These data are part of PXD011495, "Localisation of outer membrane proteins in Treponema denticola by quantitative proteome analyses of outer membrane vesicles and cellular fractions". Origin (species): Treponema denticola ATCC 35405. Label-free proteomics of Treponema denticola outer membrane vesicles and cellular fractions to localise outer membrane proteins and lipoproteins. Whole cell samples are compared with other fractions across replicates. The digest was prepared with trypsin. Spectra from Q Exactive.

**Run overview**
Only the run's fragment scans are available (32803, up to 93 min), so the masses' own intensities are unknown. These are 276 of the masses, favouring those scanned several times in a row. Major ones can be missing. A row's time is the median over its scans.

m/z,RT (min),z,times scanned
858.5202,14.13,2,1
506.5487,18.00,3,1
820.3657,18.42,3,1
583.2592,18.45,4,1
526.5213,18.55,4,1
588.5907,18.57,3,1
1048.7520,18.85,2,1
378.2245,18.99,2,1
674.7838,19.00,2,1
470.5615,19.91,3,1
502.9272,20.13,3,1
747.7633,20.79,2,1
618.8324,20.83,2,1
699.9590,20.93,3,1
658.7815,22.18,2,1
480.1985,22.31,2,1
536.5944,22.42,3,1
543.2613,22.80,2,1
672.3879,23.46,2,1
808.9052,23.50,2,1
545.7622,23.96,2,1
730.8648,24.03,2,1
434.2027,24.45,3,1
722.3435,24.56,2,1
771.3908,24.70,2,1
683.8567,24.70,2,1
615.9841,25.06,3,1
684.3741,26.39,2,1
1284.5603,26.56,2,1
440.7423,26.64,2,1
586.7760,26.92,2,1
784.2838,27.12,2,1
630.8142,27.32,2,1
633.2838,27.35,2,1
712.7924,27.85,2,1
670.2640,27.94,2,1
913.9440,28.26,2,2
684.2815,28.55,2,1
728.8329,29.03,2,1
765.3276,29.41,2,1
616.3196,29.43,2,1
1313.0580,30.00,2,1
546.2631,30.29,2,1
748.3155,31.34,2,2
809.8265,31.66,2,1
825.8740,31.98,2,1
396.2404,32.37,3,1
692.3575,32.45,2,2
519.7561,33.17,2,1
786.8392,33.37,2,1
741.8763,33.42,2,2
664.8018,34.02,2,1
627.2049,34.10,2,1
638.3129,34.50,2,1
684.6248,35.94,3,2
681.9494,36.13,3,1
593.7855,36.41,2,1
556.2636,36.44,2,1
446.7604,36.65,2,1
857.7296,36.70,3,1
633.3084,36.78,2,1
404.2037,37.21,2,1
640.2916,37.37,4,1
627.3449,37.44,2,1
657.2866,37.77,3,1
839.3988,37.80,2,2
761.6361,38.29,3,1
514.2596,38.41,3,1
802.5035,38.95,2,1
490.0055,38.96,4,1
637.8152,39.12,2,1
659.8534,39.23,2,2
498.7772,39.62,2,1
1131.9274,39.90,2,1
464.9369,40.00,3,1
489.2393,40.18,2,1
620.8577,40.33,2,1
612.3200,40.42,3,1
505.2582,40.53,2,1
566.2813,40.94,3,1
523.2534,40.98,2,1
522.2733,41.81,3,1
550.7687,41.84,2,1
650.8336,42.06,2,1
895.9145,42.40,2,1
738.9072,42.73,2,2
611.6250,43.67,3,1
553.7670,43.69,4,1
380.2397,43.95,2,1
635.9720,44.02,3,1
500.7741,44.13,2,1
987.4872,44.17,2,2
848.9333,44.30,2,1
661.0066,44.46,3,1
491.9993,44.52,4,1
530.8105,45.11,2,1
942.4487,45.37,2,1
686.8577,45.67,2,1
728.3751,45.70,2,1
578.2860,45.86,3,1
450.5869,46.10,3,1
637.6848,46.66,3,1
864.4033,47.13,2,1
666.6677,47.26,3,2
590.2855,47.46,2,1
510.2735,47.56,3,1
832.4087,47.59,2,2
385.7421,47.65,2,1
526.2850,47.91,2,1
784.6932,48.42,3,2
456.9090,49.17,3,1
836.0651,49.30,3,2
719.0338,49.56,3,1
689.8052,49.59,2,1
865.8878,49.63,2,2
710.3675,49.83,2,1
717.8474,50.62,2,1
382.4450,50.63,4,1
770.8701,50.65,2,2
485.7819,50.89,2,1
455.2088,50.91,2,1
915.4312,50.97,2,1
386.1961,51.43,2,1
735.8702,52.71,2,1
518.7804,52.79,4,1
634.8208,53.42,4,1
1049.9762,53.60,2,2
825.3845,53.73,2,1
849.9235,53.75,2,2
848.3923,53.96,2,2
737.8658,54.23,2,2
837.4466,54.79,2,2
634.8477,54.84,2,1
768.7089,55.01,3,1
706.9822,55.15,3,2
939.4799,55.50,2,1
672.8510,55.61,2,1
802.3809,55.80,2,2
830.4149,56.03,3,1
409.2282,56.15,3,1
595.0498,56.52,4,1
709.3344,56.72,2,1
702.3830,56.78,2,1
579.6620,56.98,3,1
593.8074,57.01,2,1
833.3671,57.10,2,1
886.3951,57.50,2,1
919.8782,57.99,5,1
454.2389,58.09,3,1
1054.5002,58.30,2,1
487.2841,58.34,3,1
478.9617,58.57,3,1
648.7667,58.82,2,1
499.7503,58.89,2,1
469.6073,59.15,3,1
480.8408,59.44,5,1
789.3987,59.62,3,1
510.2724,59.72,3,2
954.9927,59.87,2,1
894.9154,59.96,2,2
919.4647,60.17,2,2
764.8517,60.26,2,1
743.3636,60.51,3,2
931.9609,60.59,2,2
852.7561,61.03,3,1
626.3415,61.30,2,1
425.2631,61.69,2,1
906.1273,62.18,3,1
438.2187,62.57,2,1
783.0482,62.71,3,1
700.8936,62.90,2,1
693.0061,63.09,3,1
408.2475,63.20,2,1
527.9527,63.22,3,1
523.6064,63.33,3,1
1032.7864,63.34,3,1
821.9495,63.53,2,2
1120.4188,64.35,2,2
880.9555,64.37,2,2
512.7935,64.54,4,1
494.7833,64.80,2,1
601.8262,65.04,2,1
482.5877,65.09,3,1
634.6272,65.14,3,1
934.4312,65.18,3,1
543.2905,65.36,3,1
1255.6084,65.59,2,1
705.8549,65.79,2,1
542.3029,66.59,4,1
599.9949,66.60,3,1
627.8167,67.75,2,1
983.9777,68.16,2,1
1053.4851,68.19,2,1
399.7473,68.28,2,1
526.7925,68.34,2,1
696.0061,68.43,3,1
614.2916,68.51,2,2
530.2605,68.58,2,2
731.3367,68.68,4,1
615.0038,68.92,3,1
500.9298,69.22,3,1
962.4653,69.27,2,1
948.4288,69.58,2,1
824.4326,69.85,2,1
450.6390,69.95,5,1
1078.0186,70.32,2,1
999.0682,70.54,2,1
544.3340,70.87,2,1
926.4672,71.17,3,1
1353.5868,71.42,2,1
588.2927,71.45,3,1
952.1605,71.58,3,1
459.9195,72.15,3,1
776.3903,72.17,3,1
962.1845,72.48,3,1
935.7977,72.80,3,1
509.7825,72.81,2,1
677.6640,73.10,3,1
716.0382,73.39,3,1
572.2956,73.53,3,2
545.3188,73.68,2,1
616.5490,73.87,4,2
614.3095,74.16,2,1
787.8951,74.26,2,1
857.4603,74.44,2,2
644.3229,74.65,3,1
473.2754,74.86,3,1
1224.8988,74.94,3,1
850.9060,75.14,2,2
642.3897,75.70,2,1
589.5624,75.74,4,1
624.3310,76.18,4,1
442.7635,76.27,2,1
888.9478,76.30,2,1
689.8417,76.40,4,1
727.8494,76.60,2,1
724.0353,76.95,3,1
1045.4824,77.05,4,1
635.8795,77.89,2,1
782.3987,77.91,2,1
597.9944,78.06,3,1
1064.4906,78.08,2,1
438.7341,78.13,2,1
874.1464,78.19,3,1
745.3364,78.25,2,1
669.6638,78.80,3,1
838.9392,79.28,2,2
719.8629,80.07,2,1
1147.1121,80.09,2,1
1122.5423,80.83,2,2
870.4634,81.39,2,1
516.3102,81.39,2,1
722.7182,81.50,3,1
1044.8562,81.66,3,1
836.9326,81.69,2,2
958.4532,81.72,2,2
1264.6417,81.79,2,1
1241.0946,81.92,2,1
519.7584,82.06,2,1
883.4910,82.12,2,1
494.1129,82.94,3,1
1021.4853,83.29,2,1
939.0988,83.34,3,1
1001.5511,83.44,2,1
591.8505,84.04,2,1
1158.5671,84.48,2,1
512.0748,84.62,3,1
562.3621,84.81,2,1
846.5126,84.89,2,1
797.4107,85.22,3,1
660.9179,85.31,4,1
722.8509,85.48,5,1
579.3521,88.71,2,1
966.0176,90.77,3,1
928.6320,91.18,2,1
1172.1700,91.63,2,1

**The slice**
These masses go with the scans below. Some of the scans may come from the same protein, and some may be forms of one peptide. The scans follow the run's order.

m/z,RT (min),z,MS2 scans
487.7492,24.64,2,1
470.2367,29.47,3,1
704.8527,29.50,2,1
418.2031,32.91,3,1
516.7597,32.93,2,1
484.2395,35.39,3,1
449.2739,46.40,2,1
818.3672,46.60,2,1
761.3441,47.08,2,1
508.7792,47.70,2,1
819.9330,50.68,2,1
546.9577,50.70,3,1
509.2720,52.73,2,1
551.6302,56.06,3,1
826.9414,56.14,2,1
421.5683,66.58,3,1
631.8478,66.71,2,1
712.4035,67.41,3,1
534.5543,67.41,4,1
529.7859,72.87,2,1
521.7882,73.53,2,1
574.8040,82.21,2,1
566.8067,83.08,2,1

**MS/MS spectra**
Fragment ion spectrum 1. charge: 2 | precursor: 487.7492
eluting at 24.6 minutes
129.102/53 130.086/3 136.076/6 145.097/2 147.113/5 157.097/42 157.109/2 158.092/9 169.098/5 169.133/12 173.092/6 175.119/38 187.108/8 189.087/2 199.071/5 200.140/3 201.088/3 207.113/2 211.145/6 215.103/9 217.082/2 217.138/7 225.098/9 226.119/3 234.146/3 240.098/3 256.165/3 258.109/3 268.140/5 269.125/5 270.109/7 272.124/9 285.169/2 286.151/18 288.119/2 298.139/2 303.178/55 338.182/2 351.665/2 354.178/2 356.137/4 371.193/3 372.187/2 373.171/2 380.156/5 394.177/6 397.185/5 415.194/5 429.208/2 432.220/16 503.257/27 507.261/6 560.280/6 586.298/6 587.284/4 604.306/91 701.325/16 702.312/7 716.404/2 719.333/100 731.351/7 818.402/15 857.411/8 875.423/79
Sequence: VGVDTAEQR (99%)
Interpreted peaks: 175.119 is y1, 303.178 is y2, 432.220 is y3, 503.257 is y4, 604.306 is y5, 719.333 is y6, 818.402 is y7, 875.423 is y8, 157.097 is b2, 256.165 is b3, 371.193 is b4, 157.109 is y1-H2O, 158.092 is y1-NH3, 285.169 is y2-H2O, 286.151 is y2-NH3, 415.194 is y3-NH3, 586.298 is y5-H2O, 587.284 is y5-NH3, 701.325 is y6-H2O, 702.312 is y6-NH3, 857.411 is y8-H2O, 429.208 is y8-H2O 2+, 129.102 is a2, 145.097 is internal TA-CO, 173.092 is internal TA, 187.108 is internal VD-CO, 189.087 is internal DT-CO, 199.071 is internal DT-H2O, 201.088 is internal AE, 215.103 is internal VD, 217.082 is internal DT, 240.098 is internal EQ-H2O, 258.109 is internal EQ, 270.109 is internal DTA-H2O, 272.124 is internal GVD, 288.119 is internal DTA, 373.171 is internal GVDT

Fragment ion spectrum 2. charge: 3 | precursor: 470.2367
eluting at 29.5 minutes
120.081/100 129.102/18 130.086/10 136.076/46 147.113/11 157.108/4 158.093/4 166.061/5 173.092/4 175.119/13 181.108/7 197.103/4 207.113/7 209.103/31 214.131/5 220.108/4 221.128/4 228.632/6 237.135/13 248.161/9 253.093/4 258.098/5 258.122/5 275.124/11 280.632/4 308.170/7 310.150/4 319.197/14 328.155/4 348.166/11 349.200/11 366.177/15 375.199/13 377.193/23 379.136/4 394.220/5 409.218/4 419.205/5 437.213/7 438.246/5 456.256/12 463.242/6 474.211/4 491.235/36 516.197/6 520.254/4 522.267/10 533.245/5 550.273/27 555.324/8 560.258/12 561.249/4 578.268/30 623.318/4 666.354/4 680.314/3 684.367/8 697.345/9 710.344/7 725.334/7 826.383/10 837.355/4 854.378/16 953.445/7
Sequence: RGYNSFEVHATK (99%)
Interpreted peaks: 147.113 is y1, 248.161 is y2, 319.197 is y3, 456.256 is y4, 228.632 is y4 2+, 555.324 is y5, 684.367 is y6, 214.131 is b2, 377.193 is b3, 491.235 is b4, 578.268 is b5, 725.334 is b6, 854.378 is b7, 953.445 is b8, 129.102 is y1-H2O, 130.086 is y1-NH3, 438.246 is y4-H2O, 666.354 is y6-H2O, 197.103 is b2-NH3, 474.211 is b4-NH3, 560.258 is b5-H2O, 280.632 is b5-H2O 2+, 837.355 is b7-NH3, 349.200 is a3, 463.242 is a4, 550.273 is a5, 697.345 is a6, 826.383 is a7, 173.092 is internal AT, 181.108 is internal HA-CO, 209.103 is internal HA, 237.135 is internal VH, 308.170 is internal VHA, 310.150 is internal HAT, 348.166 is internal EVH-H2O, 366.177 is internal EVH, 409.218 is internal VHAT, 437.213 is internal EVHA, 120.081 is F immonium, 136.076 is Y immonium

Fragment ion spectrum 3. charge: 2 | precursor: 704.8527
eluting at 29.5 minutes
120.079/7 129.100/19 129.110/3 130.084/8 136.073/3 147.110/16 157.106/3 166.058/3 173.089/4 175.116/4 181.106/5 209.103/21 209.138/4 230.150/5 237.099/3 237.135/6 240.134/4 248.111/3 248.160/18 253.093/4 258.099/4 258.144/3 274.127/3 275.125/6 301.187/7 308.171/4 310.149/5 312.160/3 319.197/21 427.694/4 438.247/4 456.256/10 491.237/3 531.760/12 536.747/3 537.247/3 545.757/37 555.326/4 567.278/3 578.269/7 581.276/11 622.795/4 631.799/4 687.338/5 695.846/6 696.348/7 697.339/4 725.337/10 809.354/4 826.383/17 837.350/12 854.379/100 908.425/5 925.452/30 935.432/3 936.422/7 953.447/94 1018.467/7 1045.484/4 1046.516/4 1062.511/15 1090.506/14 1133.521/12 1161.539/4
The same neutral mass as scan 2, in a different charge state and at about the same time. Recurring here: that scan's b6, b7, b8, y1, y2, y3, y4 and y5.
Sequence: RGYNSFEVHATK (99%)
Interpreted peaks: 147.110 is y1, 248.160 is y2, 319.197 is y3, 456.256 is y4, 555.326 is y5, 491.237 is b4, 578.269 is b5, 725.337 is b6, 854.379 is b7, 427.694 is b7 2+, 953.447 is b8, 1090.506 is b9, 545.757 is b9 2+, 1161.539 is b10, 581.276 is b10 2+, 631.799 is b11 2+, 130.084 is y1-NH3, 230.150 is y2-H2O, 301.187 is y3-H2O, 438.247 is y4-H2O, 837.350 is b7-NH3, 935.432 is b8-H2O, 936.422 is b8-NH3, 536.747 is b9-H2O 2+, 537.247 is b9-NH3 2+, 622.795 is b11-H2O 2+, 697.339 is a6, 826.383 is a7, 925.452 is a8, 1062.511 is a9, 695.846 is prec-H2O 2+, 209.103 is internal HA, 209.138 is internal VH-CO, 237.135 is internal VH, 308.171 is internal VHA, 310.149 is internal HAT, 120.079 is F immonium, 136.073 is Y immonium, 696.348 is prec-H2O 2+ 13C

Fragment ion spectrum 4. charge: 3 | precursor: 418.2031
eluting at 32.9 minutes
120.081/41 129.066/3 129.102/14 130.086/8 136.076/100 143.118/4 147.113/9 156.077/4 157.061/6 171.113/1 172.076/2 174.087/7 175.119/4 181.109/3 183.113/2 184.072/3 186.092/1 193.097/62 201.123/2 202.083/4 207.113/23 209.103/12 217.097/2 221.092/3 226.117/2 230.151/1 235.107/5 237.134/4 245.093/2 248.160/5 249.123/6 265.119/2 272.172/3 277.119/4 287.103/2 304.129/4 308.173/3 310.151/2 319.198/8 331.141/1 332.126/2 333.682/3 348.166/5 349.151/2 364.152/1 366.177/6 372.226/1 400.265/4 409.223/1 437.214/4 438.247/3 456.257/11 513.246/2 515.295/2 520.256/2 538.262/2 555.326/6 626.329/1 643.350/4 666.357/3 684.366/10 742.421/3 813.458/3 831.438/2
Relative to scan 2, the neutral mass is about 156.10 Da lighter. Recurring here: that scan's y1, y2, y3, y4, y5 and y6. Moved by the same mass: scan 2's b3 to 221.092 (b2 here).
Sequence: GYNSFEVHATK (99%)
Interpreted peaks: 147.113 is y1, 248.160 is y2, 319.198 is y3, 456.257 is y4, 555.326 is y5, 684.366 is y6, 831.438 is y7, 221.092 is b2, 129.102 is y1-H2O, 130.086 is y1-NH3, 230.151 is y2-H2O, 438.247 is y4-H2O, 666.357 is y6-H2O, 333.682 is y6-H2O 2+, 193.097 is a2, 174.087 is internal NS-CO, 181.109 is internal HA-CO, 184.072 is internal NS-H2O, 202.083 is internal NS, 207.113 is internal SF-CO, 209.103 is internal HA, 217.097 is internal SF-H2O, 235.107 is internal SF, 237.134 is internal VH, 249.123 is internal FE-CO, 277.119 is internal FE, 308.173 is internal VHA, 310.151 is internal HAT, 331.141 is internal NSF-H2O, 348.166 is internal EVH-H2O, 349.151 is internal NSF, 364.152 is internal SFE, 366.177 is internal EVH, 409.223 is internal VHAT, 437.214 is internal EVHA, 513.246 is internal FEVH, 120.081 is F immonium, 136.076 is Y immonium

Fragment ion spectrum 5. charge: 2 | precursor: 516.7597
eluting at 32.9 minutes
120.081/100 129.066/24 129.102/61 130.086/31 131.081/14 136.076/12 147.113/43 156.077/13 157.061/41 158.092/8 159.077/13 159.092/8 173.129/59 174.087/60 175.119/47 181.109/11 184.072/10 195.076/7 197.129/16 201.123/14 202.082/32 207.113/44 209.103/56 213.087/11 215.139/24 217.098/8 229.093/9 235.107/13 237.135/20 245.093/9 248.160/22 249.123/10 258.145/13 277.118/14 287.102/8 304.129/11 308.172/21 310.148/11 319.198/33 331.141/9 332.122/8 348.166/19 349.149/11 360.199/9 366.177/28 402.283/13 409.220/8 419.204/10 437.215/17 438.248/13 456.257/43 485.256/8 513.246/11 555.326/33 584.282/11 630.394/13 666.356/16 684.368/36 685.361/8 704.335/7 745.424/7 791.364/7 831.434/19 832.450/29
Compared with scan 4, the neutral mass is about 220.08 Da lighter. The peaks in common include that scan's y1, y2, y3, y4, y5, y6 and y7.
Sequence: NSFEVHATK (99%)
Interpreted peaks: 147.113 is y1, 248.160 is y2, 319.198 is y3, 456.257 is y4, 555.326 is y5, 684.368 is y6, 831.434 is y7, 202.082 is b2, 349.149 is b3, 129.102 is y1-H2O, 130.086 is y1-NH3, 438.248 is y4-H2O, 666.356 is y6-H2O, 184.072 is b2-H2O, 331.141 is b3-H2O, 332.122 is b3-NH3, 174.087 is a2, 308.172 is internal VHA, 348.166 is internal EVH-H2O, 366.177 is internal EVH, 409.220 is internal VHAT, 437.215 is internal EVHA, 513.246 is internal FEVH, 120.081 is F immonium

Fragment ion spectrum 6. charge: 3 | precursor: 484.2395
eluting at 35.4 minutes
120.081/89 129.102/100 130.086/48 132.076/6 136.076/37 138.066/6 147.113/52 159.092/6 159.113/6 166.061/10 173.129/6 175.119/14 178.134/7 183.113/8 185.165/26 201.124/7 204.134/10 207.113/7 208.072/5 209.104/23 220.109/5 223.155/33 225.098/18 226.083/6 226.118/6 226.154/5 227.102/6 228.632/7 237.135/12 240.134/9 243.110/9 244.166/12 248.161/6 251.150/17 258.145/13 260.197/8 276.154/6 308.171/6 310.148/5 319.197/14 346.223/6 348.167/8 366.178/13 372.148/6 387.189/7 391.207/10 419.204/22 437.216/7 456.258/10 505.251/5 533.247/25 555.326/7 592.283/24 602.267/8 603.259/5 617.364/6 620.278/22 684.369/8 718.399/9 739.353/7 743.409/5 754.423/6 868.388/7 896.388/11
Compared with scan 3, this peptide measures about 42.01 Da heavier. Recurring here: scan 3's y1, y2, y3, y4 and y5. Shifted by that mass: scan 3's b4 to 533.247, b5 to 620.278, b7 to 896.388.
Sequence: [Acetyl]-RGYNSFEVHATK (85%)
Interpreted peaks: 147.113 is y1, 248.161 is y2, 319.197 is y3, 456.258 is y4, 228.632 is y4 2+, 555.326 is y5, 684.369 is y6, 419.204 is b3, 533.247 is b4, 620.278 is b5, 896.388 is b7, 129.102 is y1-H2O, 130.086 is y1-NH3, 602.267 is b5-H2O, 391.207 is a3, 505.251 is a4, 592.283 is a5, 209.104 is internal HA, 237.135 is internal VH, 308.171 is internal VHA, 348.167 is internal EVH-H2O, 366.178 is internal EVH, 437.216 is internal EVHA, 120.081 is F immonium, 136.076 is Y immonium

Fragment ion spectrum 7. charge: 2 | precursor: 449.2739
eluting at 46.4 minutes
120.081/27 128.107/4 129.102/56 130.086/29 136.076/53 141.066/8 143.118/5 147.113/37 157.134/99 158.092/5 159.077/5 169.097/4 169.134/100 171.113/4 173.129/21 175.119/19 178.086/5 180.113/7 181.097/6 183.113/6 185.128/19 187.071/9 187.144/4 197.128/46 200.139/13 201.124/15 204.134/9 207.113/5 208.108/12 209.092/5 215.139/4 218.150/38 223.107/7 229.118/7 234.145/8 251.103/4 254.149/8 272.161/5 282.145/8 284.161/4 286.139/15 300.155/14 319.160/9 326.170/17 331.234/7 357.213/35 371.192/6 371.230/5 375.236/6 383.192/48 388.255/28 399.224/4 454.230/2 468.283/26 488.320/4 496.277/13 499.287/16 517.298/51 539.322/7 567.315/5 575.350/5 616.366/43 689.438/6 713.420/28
Sequence: ALPVEGIAK (99%)
Interpreted peaks: 147.113 is y1, 218.150 is y2, 331.234 is y3, 388.255 is y4, 517.298 is y5, 616.366 is y6, 713.420 is y7, 357.213 is y7 2+, 185.128 is b2, 567.315 is b6, 129.102 is y1-H2O, 130.086 is y1-NH3, 200.139 is y2-H2O, 201.124 is y2-NH3, 371.230 is y4-NH3, 499.287 is y5-H2O, 157.134 is a2, 539.322 is a6, 143.118 is internal GI-CO, 159.077 is internal EG-CO, 169.134 is internal PV-CO, 171.113 is internal GI, 187.071 is internal EG, 197.128 is internal PV, 229.118 is internal VE, 282.145 is internal EGI-H2O, 286.139 is internal VEG, 300.155 is internal EGI, 326.170 is internal PVE, 371.192 is internal EGIA, 383.192 is internal PVEG, 399.224 is internal VEGI, 496.277 is internal PVEGI

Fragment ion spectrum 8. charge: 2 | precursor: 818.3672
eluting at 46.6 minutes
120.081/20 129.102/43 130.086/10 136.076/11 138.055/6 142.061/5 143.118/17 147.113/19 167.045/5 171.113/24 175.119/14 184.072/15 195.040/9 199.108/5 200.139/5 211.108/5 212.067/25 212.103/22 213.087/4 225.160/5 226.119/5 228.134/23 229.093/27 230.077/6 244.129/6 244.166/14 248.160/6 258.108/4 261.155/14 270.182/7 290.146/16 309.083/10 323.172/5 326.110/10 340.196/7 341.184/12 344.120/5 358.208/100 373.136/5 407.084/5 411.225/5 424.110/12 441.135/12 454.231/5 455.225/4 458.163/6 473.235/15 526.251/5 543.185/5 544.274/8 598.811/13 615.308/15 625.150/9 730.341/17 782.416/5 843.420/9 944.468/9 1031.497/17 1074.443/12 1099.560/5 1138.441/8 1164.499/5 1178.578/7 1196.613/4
Sequence: NNNDFSTIDAADPNK (99%)
Interpreted peaks: 147.113 is y1, 261.155 is y2, 358.208 is y3, 473.235 is y4, 544.274 is y5, 615.308 is y6, 730.341 is y7, 843.420 is y8, 944.468 is y9, 1031.497 is y10, 1178.578 is y11, 229.093 is b2, 458.163 is b4, 129.102 is y1-H2O, 130.086 is y1-NH3, 244.129 is y2-NH3, 340.196 is y3-H2O, 341.184 is y3-NH3, 455.225 is y4-H2O, 212.067 is b2-NH3, 326.110 is b3-NH3, 441.135 is b4-NH3, 1074.443 is b10-H2O, 212.103 is internal PN, 213.087 is internal DP, 230.077 is internal ND, 258.108 is internal DAA, 344.120 is internal NND, 373.136 is internal DAAD, 120.081 is F immonium

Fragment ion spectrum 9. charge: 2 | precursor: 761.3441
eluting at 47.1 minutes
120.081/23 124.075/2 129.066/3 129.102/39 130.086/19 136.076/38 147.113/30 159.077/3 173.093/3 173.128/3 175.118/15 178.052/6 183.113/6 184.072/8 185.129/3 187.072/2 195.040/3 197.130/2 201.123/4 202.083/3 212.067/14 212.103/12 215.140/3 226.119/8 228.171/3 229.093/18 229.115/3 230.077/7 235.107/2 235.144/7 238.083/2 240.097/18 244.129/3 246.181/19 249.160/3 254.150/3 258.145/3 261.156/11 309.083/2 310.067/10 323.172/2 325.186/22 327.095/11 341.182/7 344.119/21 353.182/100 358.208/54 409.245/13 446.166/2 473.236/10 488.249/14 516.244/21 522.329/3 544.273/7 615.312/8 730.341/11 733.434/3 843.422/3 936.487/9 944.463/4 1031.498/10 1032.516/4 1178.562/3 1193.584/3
Compared with scan 8, this peptide measures about 114.05 Da lighter. The peaks in common include scan 8's y4, y5, y6, y7, y8, y9, y10 and y11. Moved by the same mass: that scan's b4 to 344.119 (b3 here).
Sequence: NNDFSTIDAADPNK (99%)
Interpreted peaks: 147.113 is y1, 261.156 is y2, 358.208 is y3, 473.236 is y4, 544.273 is y5, 615.312 is y6, 730.341 is y7, 843.422 is y8, 944.463 is y9, 1031.498 is y10, 1178.562 is y11, 229.093 is b2, 344.119 is b3, 129.102 is y1-H2O, 130.086 is y1-NH3, 244.129 is y2-NH3, 341.182 is y3-NH3, 212.067 is b2-NH3, 327.095 is b3-NH3, 159.077 is internal DA-CO, 187.072 is internal DA, 197.130 is internal TI-H2O, 202.083 is internal ND-CO, 212.103 is internal PN, 215.140 is internal TI, 230.077 is internal ND, 235.107 is internal FS, 120.081 is F immonium

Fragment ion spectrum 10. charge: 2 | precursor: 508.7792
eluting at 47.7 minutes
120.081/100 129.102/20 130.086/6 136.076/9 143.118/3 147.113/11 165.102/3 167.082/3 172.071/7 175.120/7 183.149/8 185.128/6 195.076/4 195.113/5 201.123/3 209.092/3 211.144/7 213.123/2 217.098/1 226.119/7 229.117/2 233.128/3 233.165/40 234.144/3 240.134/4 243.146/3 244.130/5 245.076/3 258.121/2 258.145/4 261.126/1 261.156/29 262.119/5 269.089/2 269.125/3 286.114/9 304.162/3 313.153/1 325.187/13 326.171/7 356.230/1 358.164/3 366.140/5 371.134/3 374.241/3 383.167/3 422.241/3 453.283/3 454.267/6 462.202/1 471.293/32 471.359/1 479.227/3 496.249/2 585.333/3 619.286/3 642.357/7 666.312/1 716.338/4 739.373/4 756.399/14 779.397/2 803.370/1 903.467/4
Sequence: LFNGNPLNK (99%)
Interpreted peaks: 147.113 is y1, 374.241 is y3, 471.293 is y4, 585.333 is y5, 642.357 is y6, 903.467 is y8, 261.156 is b2, 756.399 is b7, 129.102 is y1-H2O, 130.086 is y1-NH3, 244.130 is y2-NH3, 453.283 is y4-H2O, 454.267 is y4-NH3, 243.146 is b2-H2O, 739.373 is b7-NH3, 233.165 is a2, 172.071 is internal NG, 183.149 is internal PL-CO, 211.144 is internal PL, 262.119 is internal FN, 269.125 is internal GNP, 286.114 is internal NGN, 325.187 is internal NPL, 383.167 is internal NGNP, 120.081 is F immonium
Looks chimeric with: QKVQPYLDEFQK (3+), giving 356.230 is b3, 422.241 is y3, 666.312 is y5, 779.397 is y6

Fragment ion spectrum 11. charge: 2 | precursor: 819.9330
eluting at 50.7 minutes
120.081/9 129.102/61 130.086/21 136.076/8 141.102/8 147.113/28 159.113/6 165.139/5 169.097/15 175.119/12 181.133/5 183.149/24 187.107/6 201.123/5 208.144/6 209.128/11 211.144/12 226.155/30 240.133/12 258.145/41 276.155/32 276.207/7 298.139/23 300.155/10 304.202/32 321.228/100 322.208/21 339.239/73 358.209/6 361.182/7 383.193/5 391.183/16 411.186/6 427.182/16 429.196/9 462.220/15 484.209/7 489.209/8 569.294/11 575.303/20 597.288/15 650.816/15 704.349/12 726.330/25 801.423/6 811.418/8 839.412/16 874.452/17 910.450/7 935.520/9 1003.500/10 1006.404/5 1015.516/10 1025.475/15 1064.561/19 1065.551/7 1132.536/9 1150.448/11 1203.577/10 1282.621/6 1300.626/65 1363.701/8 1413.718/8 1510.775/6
Sequence: KPIPAEEGLELADEK (99%)
Interpreted peaks: 147.113 is y1, 276.155 is y2, 391.183 is y3, 462.220 is y4, 575.303 is y5, 704.349 is y6, 874.452 is y8, 1003.500 is y9, 1132.536 is y10, 1203.577 is y11, 1300.626 is y12, 650.816 is y12 2+, 1413.718 is y13, 1510.775 is y14, 226.155 is b2, 339.239 is b3, 935.520 is b9, 1064.561 is b10, 1363.701 is b13, 129.102 is y1-H2O, 130.086 is y1-NH3, 258.145 is y2-H2O, 1282.621 is y12-H2O, 208.144 is b2-H2O, 209.128 is b2-NH3, 321.228 is b3-H2O, 811.418 is prec-NH3 2+, 141.102 is internal PA-CO, 169.097 is internal PA, 183.149 is internal PI-CO, 211.144 is internal PI, 298.139 is internal PAE, 300.155 is internal EGL, 427.182 is internal PAEE, 429.196 is internal EEGL, 597.288 is internal PAEEGL

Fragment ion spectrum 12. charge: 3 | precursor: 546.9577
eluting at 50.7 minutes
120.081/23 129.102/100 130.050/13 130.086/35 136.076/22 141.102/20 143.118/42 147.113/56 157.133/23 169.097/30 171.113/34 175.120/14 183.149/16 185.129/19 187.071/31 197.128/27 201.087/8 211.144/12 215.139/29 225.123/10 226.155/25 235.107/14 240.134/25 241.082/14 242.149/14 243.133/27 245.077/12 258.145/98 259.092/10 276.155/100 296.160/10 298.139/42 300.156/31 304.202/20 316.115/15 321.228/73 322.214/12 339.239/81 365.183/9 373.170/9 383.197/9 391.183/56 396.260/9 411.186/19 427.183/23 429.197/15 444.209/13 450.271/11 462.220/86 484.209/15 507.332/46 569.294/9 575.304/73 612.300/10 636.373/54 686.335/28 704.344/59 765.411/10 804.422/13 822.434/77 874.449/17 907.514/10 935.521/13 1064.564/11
The same neutral mass as scan 11, at another charge and at about the same time. Shared peaks include scan 11's b10, y1, y2, y3, y4, y5, y6 and y8.
Sequence: KPIPAEEGLELADEK (99%)
Interpreted peaks: 147.113 is y1, 276.155 is y2, 391.183 is y3, 462.220 is y4, 575.304 is y5, 704.344 is y6, 874.449 is y8, 226.155 is b2, 339.239 is b3, 507.332 is b5, 636.373 is b6, 765.411 is b7, 822.434 is b8, 935.521 is b9, 1064.564 is b10, 129.102 is y1-H2O, 130.086 is y1-NH3, 258.145 is y2-H2O, 373.170 is y3-H2O, 444.209 is y4-H2O, 686.335 is y6-H2O, 321.228 is b3-H2O, 322.214 is b3-NH3, 804.422 is b8-H2O, 141.102 is internal PA-CO, 143.118 is internal GL-CO, 157.133 is internal LA-CO, 169.097 is internal PA, 171.113 is internal GL, 183.149 is internal PI-CO, 185.129 is internal LA, 187.071 is internal EG, 201.087 is internal AE, 211.144 is internal PI, 215.139 is internal LE-CO, 225.123 is internal LE-H2O, 241.082 is internal EE-H2O, 243.133 is internal LE, 245.077 is internal DE, 259.092 is internal EE, 298.139 is internal PAE, 300.156 is internal EGL, 316.115 is internal EEG, 427.183 is internal PAEE, 429.197 is internal EEGL

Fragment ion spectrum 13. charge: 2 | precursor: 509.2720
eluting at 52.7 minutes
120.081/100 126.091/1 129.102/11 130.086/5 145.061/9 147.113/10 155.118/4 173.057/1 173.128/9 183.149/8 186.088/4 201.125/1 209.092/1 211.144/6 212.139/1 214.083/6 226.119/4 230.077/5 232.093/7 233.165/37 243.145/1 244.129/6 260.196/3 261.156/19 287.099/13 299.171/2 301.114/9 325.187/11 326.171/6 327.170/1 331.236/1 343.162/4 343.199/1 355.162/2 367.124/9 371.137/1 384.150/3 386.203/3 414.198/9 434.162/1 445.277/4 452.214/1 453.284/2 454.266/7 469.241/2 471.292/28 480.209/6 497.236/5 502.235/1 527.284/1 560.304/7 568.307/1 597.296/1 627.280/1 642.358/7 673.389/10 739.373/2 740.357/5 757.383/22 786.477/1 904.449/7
Relative to scan 10, the neutral mass is about 0.99 Da heavier. The peaks in common include scan 10's b2, y1, y4 and y6. Shifted by that mass: that scan's b7 to 757.383, y8 to 904.449.
Sequence: LFN[Deamidated]GNPLNK (99%)
Interpreted peaks: 147.113 is y1, 471.292 is y4, 642.358 is y6, 904.449 is y8, 261.156 is b2, 757.383 is b7, 129.102 is y1-H2O, 130.086 is y1-NH3, 244.129 is y2-NH3, 453.284 is y4-H2O, 454.266 is y4-NH3, 568.307 is y5-NH3, 243.145 is b2-H2O, 627.280 is b6-NH3, 739.373 is b7-H2O, 740.357 is b7-NH3, 233.165 is a2, 145.061 is internal N[Deamidated]G-CO, 173.057 is internal N[Deamidated]G, 183.149 is internal PL-CO, 211.144 is internal PL, 287.099 is internal N[Deamidated]GN, 325.187 is internal NPL, 384.150 is internal N[Deamidated]GNP, 120.081 is F immonium

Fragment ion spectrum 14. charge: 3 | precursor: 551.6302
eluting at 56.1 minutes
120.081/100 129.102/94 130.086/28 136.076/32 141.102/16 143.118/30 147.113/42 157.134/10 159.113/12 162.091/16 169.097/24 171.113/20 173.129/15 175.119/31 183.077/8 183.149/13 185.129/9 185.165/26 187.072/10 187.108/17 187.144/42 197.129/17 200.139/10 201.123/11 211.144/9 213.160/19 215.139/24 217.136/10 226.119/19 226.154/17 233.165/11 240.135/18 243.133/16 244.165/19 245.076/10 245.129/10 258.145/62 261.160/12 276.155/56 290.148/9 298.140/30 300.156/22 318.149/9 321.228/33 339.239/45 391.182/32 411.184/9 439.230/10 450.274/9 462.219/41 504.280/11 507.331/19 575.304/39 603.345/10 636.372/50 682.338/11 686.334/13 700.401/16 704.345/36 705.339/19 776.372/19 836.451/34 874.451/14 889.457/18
Relative to scan 11, this peptide measures about 14.02 Da heavier. Recurring here: that scan's b3, y1, y2, y3, y4, y5, y6 and y8.
Sequence: KPIPAEE[Methyl]GLELADEK (85%)
Interpreted peaks: 147.113 is y1, 276.155 is y2, 391.182 is y3, 462.219 is y4, 575.304 is y5, 704.345 is y6, 874.451 is y8, 226.154 is b2, 339.239 is b3, 507.331 is b5, 636.372 is b6, 836.451 is b8, 129.102 is y1-H2O, 130.086 is y1-NH3, 258.145 is y2-H2O, 686.334 is y6-H2O, 321.228 is b3-H2O, 298.140 is internal PAE, 300.156 is internal GLE

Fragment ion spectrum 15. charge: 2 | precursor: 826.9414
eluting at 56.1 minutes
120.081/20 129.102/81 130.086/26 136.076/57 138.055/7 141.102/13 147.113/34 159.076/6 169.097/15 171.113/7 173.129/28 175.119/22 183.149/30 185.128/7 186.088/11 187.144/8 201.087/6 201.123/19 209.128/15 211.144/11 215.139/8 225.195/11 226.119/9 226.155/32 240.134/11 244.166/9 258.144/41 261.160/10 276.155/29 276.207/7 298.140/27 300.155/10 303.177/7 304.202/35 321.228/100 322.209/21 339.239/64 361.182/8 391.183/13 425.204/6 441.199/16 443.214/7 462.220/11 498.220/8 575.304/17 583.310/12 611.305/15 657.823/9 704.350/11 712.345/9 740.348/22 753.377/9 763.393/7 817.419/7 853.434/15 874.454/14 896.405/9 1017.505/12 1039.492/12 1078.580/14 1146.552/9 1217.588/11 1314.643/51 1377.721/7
Same neutral mass as scan 14, in a different charge state and at about the same time. Recurring here: that scan's b3, y1, y2, y3, y4, y5, y6 and y8.
Sequence: KPIPAEE[Methyl]GLELADEK (85%); KPIPAE[Methyl]EGLELADEK (5%)
Interpreted peaks for the leading candidate: 147.113 is y1, 276.155 is y2, 391.183 is y3, 462.220 is y4, 575.304 is y5, 704.350 is y6, 874.454 is y8, 1017.505 is y9, 1146.552 is y10, 1217.588 is y11, 1314.643 is y12, 657.823 is y12 2+, 226.155 is b2, 339.239 is b3, 1078.580 is b10, 1377.721 is b13, 129.102 is y1-H2O, 130.086 is y1-NH3, 258.144 is y2-H2O, 209.128 is b2-NH3, 321.228 is b3-H2O, 322.209 is b3-NH3, 141.102 is internal PA-CO, 169.097 is internal PA, 171.113 is internal GL, 183.149 is internal PI-CO, 185.128 is internal LA, 201.087 is internal AE, 211.144 is internal PI, 298.140 is internal PAE, 300.155 is internal GLE, 441.199 is internal PAEE[Methyl], 443.214 is internal EE[Methyl]GL, 498.220 is internal PAEE[Methyl]G, 611.305 is internal PAEE[Methyl]GL

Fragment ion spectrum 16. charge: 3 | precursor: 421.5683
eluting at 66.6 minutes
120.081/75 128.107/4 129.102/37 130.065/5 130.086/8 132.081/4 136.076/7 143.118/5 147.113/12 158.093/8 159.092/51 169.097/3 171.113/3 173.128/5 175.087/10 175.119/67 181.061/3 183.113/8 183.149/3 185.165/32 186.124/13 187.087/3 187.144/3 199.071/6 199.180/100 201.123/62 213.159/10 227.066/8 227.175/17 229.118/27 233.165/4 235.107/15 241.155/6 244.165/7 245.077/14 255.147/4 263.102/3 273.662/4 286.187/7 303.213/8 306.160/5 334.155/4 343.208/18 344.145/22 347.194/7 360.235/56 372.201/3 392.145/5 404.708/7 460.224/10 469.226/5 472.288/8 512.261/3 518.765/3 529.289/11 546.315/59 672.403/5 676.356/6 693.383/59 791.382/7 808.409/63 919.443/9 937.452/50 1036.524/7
Sequence: LIVEDFWGKR (99%)
Interpreted peaks: 175.119 is y1, 303.213 is y2, 360.235 is y3, 546.315 is y4, 273.662 is y4 2+, 693.383 is y5, 347.194 is y5 2+, 808.409 is y6, 404.708 is y6 2+, 937.452 is y7, 469.226 is y7 2+, 1036.524 is y8, 518.765 is y8 2+, 227.175 is b2, 158.093 is y1-NH3, 286.187 is y2-NH3, 343.208 is y3-NH3, 529.289 is y4-NH3, 676.356 is y5-NH3, 791.382 is y6-NH3, 919.443 is y7-H2O, 460.224 is y7-H2O 2+, 199.180 is a2, 185.165 is internal IV-CO, 186.124 is internal GK, 201.123 is internal VE-CO, 213.159 is internal IV, 227.066 is internal ED-H2O, 229.118 is internal VE, 235.107 is internal DF-CO, 245.077 is internal ED, 263.102 is internal DF, 306.160 is internal FW-CO, 334.155 is internal FW, 344.145 is internal VED, 372.201 is internal WGK, 392.145 is internal EDF, 120.081 is F immonium, 159.092 is W immonium

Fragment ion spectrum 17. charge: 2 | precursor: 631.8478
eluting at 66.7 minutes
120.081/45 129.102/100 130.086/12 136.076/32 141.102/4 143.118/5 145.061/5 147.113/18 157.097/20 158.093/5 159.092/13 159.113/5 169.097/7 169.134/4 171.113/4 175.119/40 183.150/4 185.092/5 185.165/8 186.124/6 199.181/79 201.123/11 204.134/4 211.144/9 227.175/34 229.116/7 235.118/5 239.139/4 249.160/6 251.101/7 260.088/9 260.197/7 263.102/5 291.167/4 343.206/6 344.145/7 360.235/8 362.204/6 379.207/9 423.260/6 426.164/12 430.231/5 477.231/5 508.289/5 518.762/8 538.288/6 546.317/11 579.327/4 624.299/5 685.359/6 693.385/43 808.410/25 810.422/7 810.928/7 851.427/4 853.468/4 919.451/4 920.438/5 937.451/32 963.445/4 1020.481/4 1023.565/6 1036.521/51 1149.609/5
The same neutral mass as scan 16, in a different charge state and at about the same time. Shared peaks include scan 16's y1, y3, y4, y5, y6, y7, y8 and y8 2+.
Sequence: LIVEDFWGKR (99%)
Interpreted peaks: 175.119 is y1, 360.235 is y3, 546.317 is y4, 693.385 is y5, 808.410 is y6, 937.451 is y7, 1036.521 is y8, 518.762 is y8 2+, 1149.609 is y9, 227.175 is b2, 158.093 is y1-NH3, 343.206 is y3-NH3, 919.451 is y7-H2O, 199.181 is a2, 186.124 is internal GK, 201.123 is internal VE-CO, 229.116 is internal VE, 263.102 is internal DF, 344.145 is internal VED, 120.081 is F immonium, 159.092 is W immonium

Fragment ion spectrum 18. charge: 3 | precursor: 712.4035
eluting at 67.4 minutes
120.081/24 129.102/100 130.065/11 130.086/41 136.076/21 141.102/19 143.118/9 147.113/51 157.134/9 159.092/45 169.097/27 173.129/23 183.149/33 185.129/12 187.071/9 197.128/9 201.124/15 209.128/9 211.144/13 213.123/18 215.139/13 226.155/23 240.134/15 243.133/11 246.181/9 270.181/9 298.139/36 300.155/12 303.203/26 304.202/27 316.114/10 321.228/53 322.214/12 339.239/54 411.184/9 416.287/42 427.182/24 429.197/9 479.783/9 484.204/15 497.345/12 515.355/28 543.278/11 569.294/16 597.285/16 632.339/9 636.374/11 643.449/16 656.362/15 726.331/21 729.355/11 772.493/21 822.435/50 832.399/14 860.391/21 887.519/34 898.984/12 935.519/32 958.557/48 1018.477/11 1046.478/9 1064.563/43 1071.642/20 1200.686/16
Relative to scan 11, this peptide measures about 496.34 Da heavier. Shared peaks include scan 11's b2, b3, b9, b10 and y1. Moved by the same mass: scan 11's y2 to 772.493 (y7 here), y3 to 887.519 (y8 here), y4 to 958.557 (y9 here), y5 to 1071.642 (y10 here), y6 to 1200.686 (y11 here).
Sequence: KPIPAEEGLELADEKVLGVK (99%)
Interpreted peaks: 147.113 is y1, 246.181 is y2, 303.203 is y3, 416.287 is y4, 515.355 is y5, 643.449 is y6, 772.493 is y7, 887.519 is y8, 958.557 is y9, 479.783 is y9 2+, 1071.642 is y10, 1200.686 is y11, 898.984 is y17 2+, 226.155 is b2, 339.239 is b3, 636.374 is b6, 822.435 is b8, 935.519 is b9, 1064.563 is b10, 129.102 is y1-H2O, 130.086 is y1-NH3, 209.128 is b2-NH3, 321.228 is b3-H2O, 322.214 is b3-NH3, 141.102 is internal PA-CO, 157.134 is internal LA-CO, 169.097 is internal PA, 183.149 is internal PI-CO, 185.129 is internal LA, 187.071 is internal EG, 211.144 is internal PI, 215.139 is internal LE-CO, 243.133 is internal LE, 270.181 is internal VLG, 298.139 is internal PAE, 300.155 is internal EGL, 316.114 is internal EEG, 427.182 is internal PAEE, 429.197 is internal EEGL, 484.204 is internal PAEEG, 597.285 is internal PAEEGL

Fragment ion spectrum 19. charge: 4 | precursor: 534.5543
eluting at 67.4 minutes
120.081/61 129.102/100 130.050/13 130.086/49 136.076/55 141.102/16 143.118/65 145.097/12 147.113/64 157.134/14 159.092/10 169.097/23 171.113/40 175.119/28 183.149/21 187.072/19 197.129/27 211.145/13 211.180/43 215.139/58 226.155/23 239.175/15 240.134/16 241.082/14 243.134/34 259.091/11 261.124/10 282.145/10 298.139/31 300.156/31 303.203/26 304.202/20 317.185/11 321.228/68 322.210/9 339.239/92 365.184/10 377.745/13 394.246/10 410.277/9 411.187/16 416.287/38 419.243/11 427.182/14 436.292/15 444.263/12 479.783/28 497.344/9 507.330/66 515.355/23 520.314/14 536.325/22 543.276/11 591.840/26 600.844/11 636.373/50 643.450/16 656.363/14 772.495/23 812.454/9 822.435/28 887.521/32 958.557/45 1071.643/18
Same neutral mass as scan 18, at another charge and at about the same time. Shared peaks include that scan's y4, y5, y6, y7, y8, y9, y9 2+ and y10.
Sequence: KPIPAEEGLELADEKVLGVK (99%)
Interpreted peaks: 147.113 is y1, 303.203 is y3, 416.287 is y4, 515.355 is y5, 643.450 is y6, 772.495 is y7, 887.521 is y8, 444.263 is y8 2+, 958.557 is y9, 479.783 is y9 2+, 1071.643 is y10, 536.325 is y10 2+, 600.844 is y11 2+, 226.155 is b2, 339.239 is b3, 436.292 is b4, 507.330 is b5, 636.373 is b6, 822.435 is b8, 129.102 is y1-H2O, 130.086 is y1-NH3, 377.745 is y7-H2O 2+, 591.840 is y11-H2O 2+, 321.228 is b3-H2O, 322.210 is b3-NH3, 141.102 is internal PA-CO, 143.118 is internal GL-CO, 169.097 is internal PA, 171.113 is internal GL, 183.149 is internal PI-CO, 187.072 is internal EG, 211.145 is internal PI, 215.139 is internal LE-CO, 241.082 is internal EE-H2O, 243.134 is internal LE, 259.091 is internal EE, 282.145 is internal EGL-H2O, 298.139 is internal PAE, 300.156 is internal EGL, 427.182 is internal PAEE

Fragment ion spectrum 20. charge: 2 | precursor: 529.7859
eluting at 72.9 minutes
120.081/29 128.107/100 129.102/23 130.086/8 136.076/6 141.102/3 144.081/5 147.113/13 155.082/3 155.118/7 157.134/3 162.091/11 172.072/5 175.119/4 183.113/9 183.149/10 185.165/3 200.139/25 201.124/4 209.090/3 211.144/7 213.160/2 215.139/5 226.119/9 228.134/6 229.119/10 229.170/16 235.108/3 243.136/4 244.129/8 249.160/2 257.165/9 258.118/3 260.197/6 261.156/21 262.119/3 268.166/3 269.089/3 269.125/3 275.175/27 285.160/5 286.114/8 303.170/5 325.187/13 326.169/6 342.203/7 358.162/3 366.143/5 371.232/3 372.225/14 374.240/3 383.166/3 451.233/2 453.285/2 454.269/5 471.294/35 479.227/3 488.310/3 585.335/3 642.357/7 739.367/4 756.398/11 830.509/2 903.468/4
Compared with scan 10, the neutral mass is about 42.01 Da heavier. The peaks in common include that scan's y1, y3, y4, y5, y6 and y8. Moved by the same mass: scan 10's b2 to 303.170.
Sequence: [Acetyl]-LFNGNPLNK (90%)
Interpreted peaks: 147.113 is y1, 261.156 is y2, 374.240 is y3, 471.294 is y4, 585.335 is y5, 642.357 is y6, 756.398 is y7, 903.468 is y8, 303.170 is b2, 129.102 is y1-H2O, 130.086 is y1-NH3, 244.129 is y2-NH3, 453.285 is y4-H2O, 454.269 is y4-NH3, 739.367 is y7-NH3, 285.160 is b2-H2O, 128.107 is a1, 275.175 is a2, 172.072 is internal NG, 183.149 is internal PL-CO, 200.139 is internal LN-CO, 211.144 is internal PL, 228.134 is internal LN, 262.119 is internal FN, 269.125 is internal GNP, 286.114 is internal NGN, 325.187 is internal NPL, 383.166 is internal NGNP, 120.081 is F immonium

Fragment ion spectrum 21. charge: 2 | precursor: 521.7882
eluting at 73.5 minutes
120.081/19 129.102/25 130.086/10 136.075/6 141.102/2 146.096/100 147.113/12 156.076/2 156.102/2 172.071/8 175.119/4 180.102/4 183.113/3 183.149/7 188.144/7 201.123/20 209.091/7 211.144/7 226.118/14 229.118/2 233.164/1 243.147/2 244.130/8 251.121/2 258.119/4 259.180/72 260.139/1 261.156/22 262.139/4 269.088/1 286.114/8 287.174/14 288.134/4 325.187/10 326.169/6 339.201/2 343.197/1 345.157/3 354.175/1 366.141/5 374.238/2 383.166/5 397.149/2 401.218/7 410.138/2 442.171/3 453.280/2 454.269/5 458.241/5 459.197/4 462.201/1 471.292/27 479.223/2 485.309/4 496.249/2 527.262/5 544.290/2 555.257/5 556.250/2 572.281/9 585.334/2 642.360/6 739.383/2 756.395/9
Against scan 10, the neutral mass is about 26.02 Da heavier. Recurring here: that scan's y1, y3, y4, y5 and y6. Moved by the same mass: scan 10's b2 to 287.174.
Sequence: [Delta:H(2)C(2)]-LFNGNPLNK (90%)
Interpreted peaks: 147.113 is y1, 261.156 is y2, 374.238 is y3, 471.292 is y4, 585.334 is y5, 642.360 is y6, 756.395 is y7, 287.174 is b2, 401.218 is b3, 458.241 is b4, 572.281 is b5, 129.102 is y1-H2O, 130.086 is y1-NH3, 243.147 is y2-H2O, 244.130 is y2-NH3, 453.280 is y4-H2O, 454.269 is y4-NH3, 555.257 is b5-NH3, 259.180 is a2, 544.290 is a5, 172.071 is internal NG, 183.149 is internal PL-CO, 211.144 is internal PL, 286.114 is internal NGN, 325.187 is internal NPL, 383.166 is internal NGNP, 120.081 is F immonium

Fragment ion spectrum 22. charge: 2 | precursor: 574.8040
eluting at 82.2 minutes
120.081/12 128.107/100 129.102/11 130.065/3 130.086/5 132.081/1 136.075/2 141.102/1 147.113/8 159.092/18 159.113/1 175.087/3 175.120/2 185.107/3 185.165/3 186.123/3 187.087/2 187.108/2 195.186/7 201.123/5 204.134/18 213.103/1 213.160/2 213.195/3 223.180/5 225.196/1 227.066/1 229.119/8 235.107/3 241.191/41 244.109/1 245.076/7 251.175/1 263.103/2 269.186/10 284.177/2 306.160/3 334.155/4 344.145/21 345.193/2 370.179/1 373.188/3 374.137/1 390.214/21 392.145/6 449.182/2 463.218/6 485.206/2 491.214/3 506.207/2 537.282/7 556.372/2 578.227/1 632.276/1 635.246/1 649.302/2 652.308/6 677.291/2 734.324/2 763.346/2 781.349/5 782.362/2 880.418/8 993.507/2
Sequence: [Acetyl]-LIVEDFWGK (90%)
Interpreted peaks: 147.113 is y1, 204.134 is y2, 390.214 is y3, 537.282 is y4, 652.308 is y5, 781.349 is y6, 880.418 is y7, 993.507 is y8, 269.186 is b2, 129.102 is y1-H2O, 130.086 is y1-NH3, 186.123 is y2-H2O, 187.108 is y2-NH3, 373.188 is y3-NH3, 763.346 is y6-H2O, 251.175 is b2-H2O, 128.107 is a1, 241.191 is a2, 185.165 is internal IV-CO, 201.123 is internal VE-CO, 213.160 is internal IV, 227.066 is internal ED-H2O, 229.119 is internal VE, 235.107 is internal DF-CO, 244.109 is internal WG, 245.076 is internal ED, 263.103 is internal DF, 306.160 is internal FW-CO, 334.155 is internal FW, 344.145 is internal VED, 374.137 is internal EDF-H2O, 392.145 is internal EDF, 449.182 is internal DFW, 491.214 is internal VEDF, 506.207 is internal DFWG, 578.227 is internal EDFW, 120.081 is F immonium, 159.092 is W immonium

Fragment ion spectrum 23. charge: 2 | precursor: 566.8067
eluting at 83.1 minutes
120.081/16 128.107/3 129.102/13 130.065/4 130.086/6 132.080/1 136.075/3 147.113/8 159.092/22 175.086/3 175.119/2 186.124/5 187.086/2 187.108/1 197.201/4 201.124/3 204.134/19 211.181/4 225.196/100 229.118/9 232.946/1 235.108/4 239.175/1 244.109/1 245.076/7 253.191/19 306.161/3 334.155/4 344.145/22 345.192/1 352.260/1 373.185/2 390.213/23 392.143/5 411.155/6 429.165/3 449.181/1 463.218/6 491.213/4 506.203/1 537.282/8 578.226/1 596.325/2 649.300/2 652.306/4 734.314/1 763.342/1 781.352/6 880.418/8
Against scan 22, the neutral mass is about 15.99 Da lighter. The peaks in common include that scan's y1, y2, y3, y4, y5, y6 and y7. Moved by the same mass: scan 22's b2 to 253.191.
Sequence: [Delta:H(2)C(2)]-LIVEDFWGK (90%)
Interpreted peaks: 147.113 is y1, 204.134 is y2, 390.213 is y3, 537.282 is y4, 652.306 is y5, 781.352 is y6, 880.418 is y7, 253.191 is b2, 352.260 is b3, 596.325 is b5, 129.102 is y1-H2O, 130.086 is y1-NH3, 186.124 is y2-H2O, 187.108 is y2-NH3, 373.185 is y3-NH3, 763.342 is y6-H2O, 225.196 is a2, 201.124 is internal VE-CO, 229.118 is internal VE, 244.109 is internal WG, 245.076 is internal ED, 306.161 is internal FW-CO, 334.155 is internal FW, 344.145 is internal VED, 392.143 is internal EDF, 449.181 is internal DFW, 491.213 is internal VEDF, 506.203 is internal DFWG, 578.226 is internal EDFW, 120.081 is F immonium, 159.092 is W immonium

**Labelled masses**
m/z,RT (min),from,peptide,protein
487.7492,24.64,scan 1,VGVDTAEQR,"Flagellar filament outer layer protein FlaA, putative (Q73MU8)"
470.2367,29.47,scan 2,RGYNSFEVHATK,"Flagellar filament outer layer protein FlaA, putative (Q73MU8)"
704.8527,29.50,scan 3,RGYNSFEVHATK,"Flagellar filament outer layer protein FlaA, putative (Q73MU8)"
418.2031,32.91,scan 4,GYNSFEVHATK,"Flagellar filament outer layer protein FlaA, putative (Q73MU8)"
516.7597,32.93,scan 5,NSFEVHATK,"Flagellar filament outer layer protein FlaA, putative (Q73MU8)"
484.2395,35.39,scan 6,[Acetyl]-RGYNSFEVHATK,"Flagellar filament outer layer protein FlaA, putative (Q73MU8)"
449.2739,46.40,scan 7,ALPVEGIAK,"Flagellar filament outer layer protein FlaA, putative (Q73MU8)"
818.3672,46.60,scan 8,NNNDFSTIDAADPNK,"Flagellar filament outer layer protein FlaA, putative (Q73MU8)"
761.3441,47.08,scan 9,NNDFSTIDAADPNK,"Flagellar filament outer layer protein FlaA, putative (Q73MU8)"
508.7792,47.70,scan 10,LFNGNPLNK,"Flagellar filament outer layer protein FlaA, putative (Q73MU8)"
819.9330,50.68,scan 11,KPIPAEEGLELADEK,"Flagellar filament outer layer protein FlaA, putative (Q73MU8)"
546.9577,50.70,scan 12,KPIPAEEGLELADEK,"Flagellar filament outer layer protein FlaA, putative (Q73MU8)"
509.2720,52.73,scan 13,LFN[Deamidated]GNPLNK,"Flagellar filament outer layer protein FlaA, putative (Q73MU8)"
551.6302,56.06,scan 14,KPIPAEE[Methyl]GLELADEK,"Flagellar filament outer layer protein FlaA, putative (Q73MU8)"
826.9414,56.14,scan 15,KPIPAEE[Methyl]GLELADEK (site uncertain),"Flagellar filament outer layer protein FlaA, putative (Q73MU8)"
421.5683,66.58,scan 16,LIVEDFWGKR,"Flagellar filament outer layer protein FlaA, putative (Q73MU8)"
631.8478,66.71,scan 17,LIVEDFWGKR,"Flagellar filament outer layer protein FlaA, putative (Q73MU8)"
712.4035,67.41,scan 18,KPIPAEEGLELADEKVLGVK,"Flagellar filament outer layer protein FlaA, putative (Q73MU8)"
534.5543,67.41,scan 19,KPIPAEEGLELADEKVLGVK,"Flagellar filament outer layer protein FlaA, putative (Q73MU8)"
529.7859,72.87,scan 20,[Acetyl]-LFNGNPLNK,"Flagellar filament outer layer protein FlaA, putative (Q73MU8)"
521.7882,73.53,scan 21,[Delta:H(2)C(2)]-LFNGNPLNK,"Flagellar filament outer layer protein FlaA, putative (Q73MU8)"
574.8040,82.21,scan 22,[Acetyl]-LIVEDFWGK,"Flagellar filament outer layer protein FlaA, putative (Q73MU8)"
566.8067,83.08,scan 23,[Delta:H(2)C(2)]-LIVEDFWGK,"Flagellar filament outer layer protein FlaA, putative (Q73MU8)"

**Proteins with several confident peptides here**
- Scans 1, 2, 3, 4, 5, 6, 7, 8, 9, 10, 11, 12, 13, 14, 15, 16, 17, 18, 19, 20, 21, 22 and 23: 12 peptides of Flagellar filament outer layer protein FlaA, putative (TDE_1409, Q73MU8). These scans cover residues 23-46, 76-104, 110-130 and 147-156 of its 246 residues.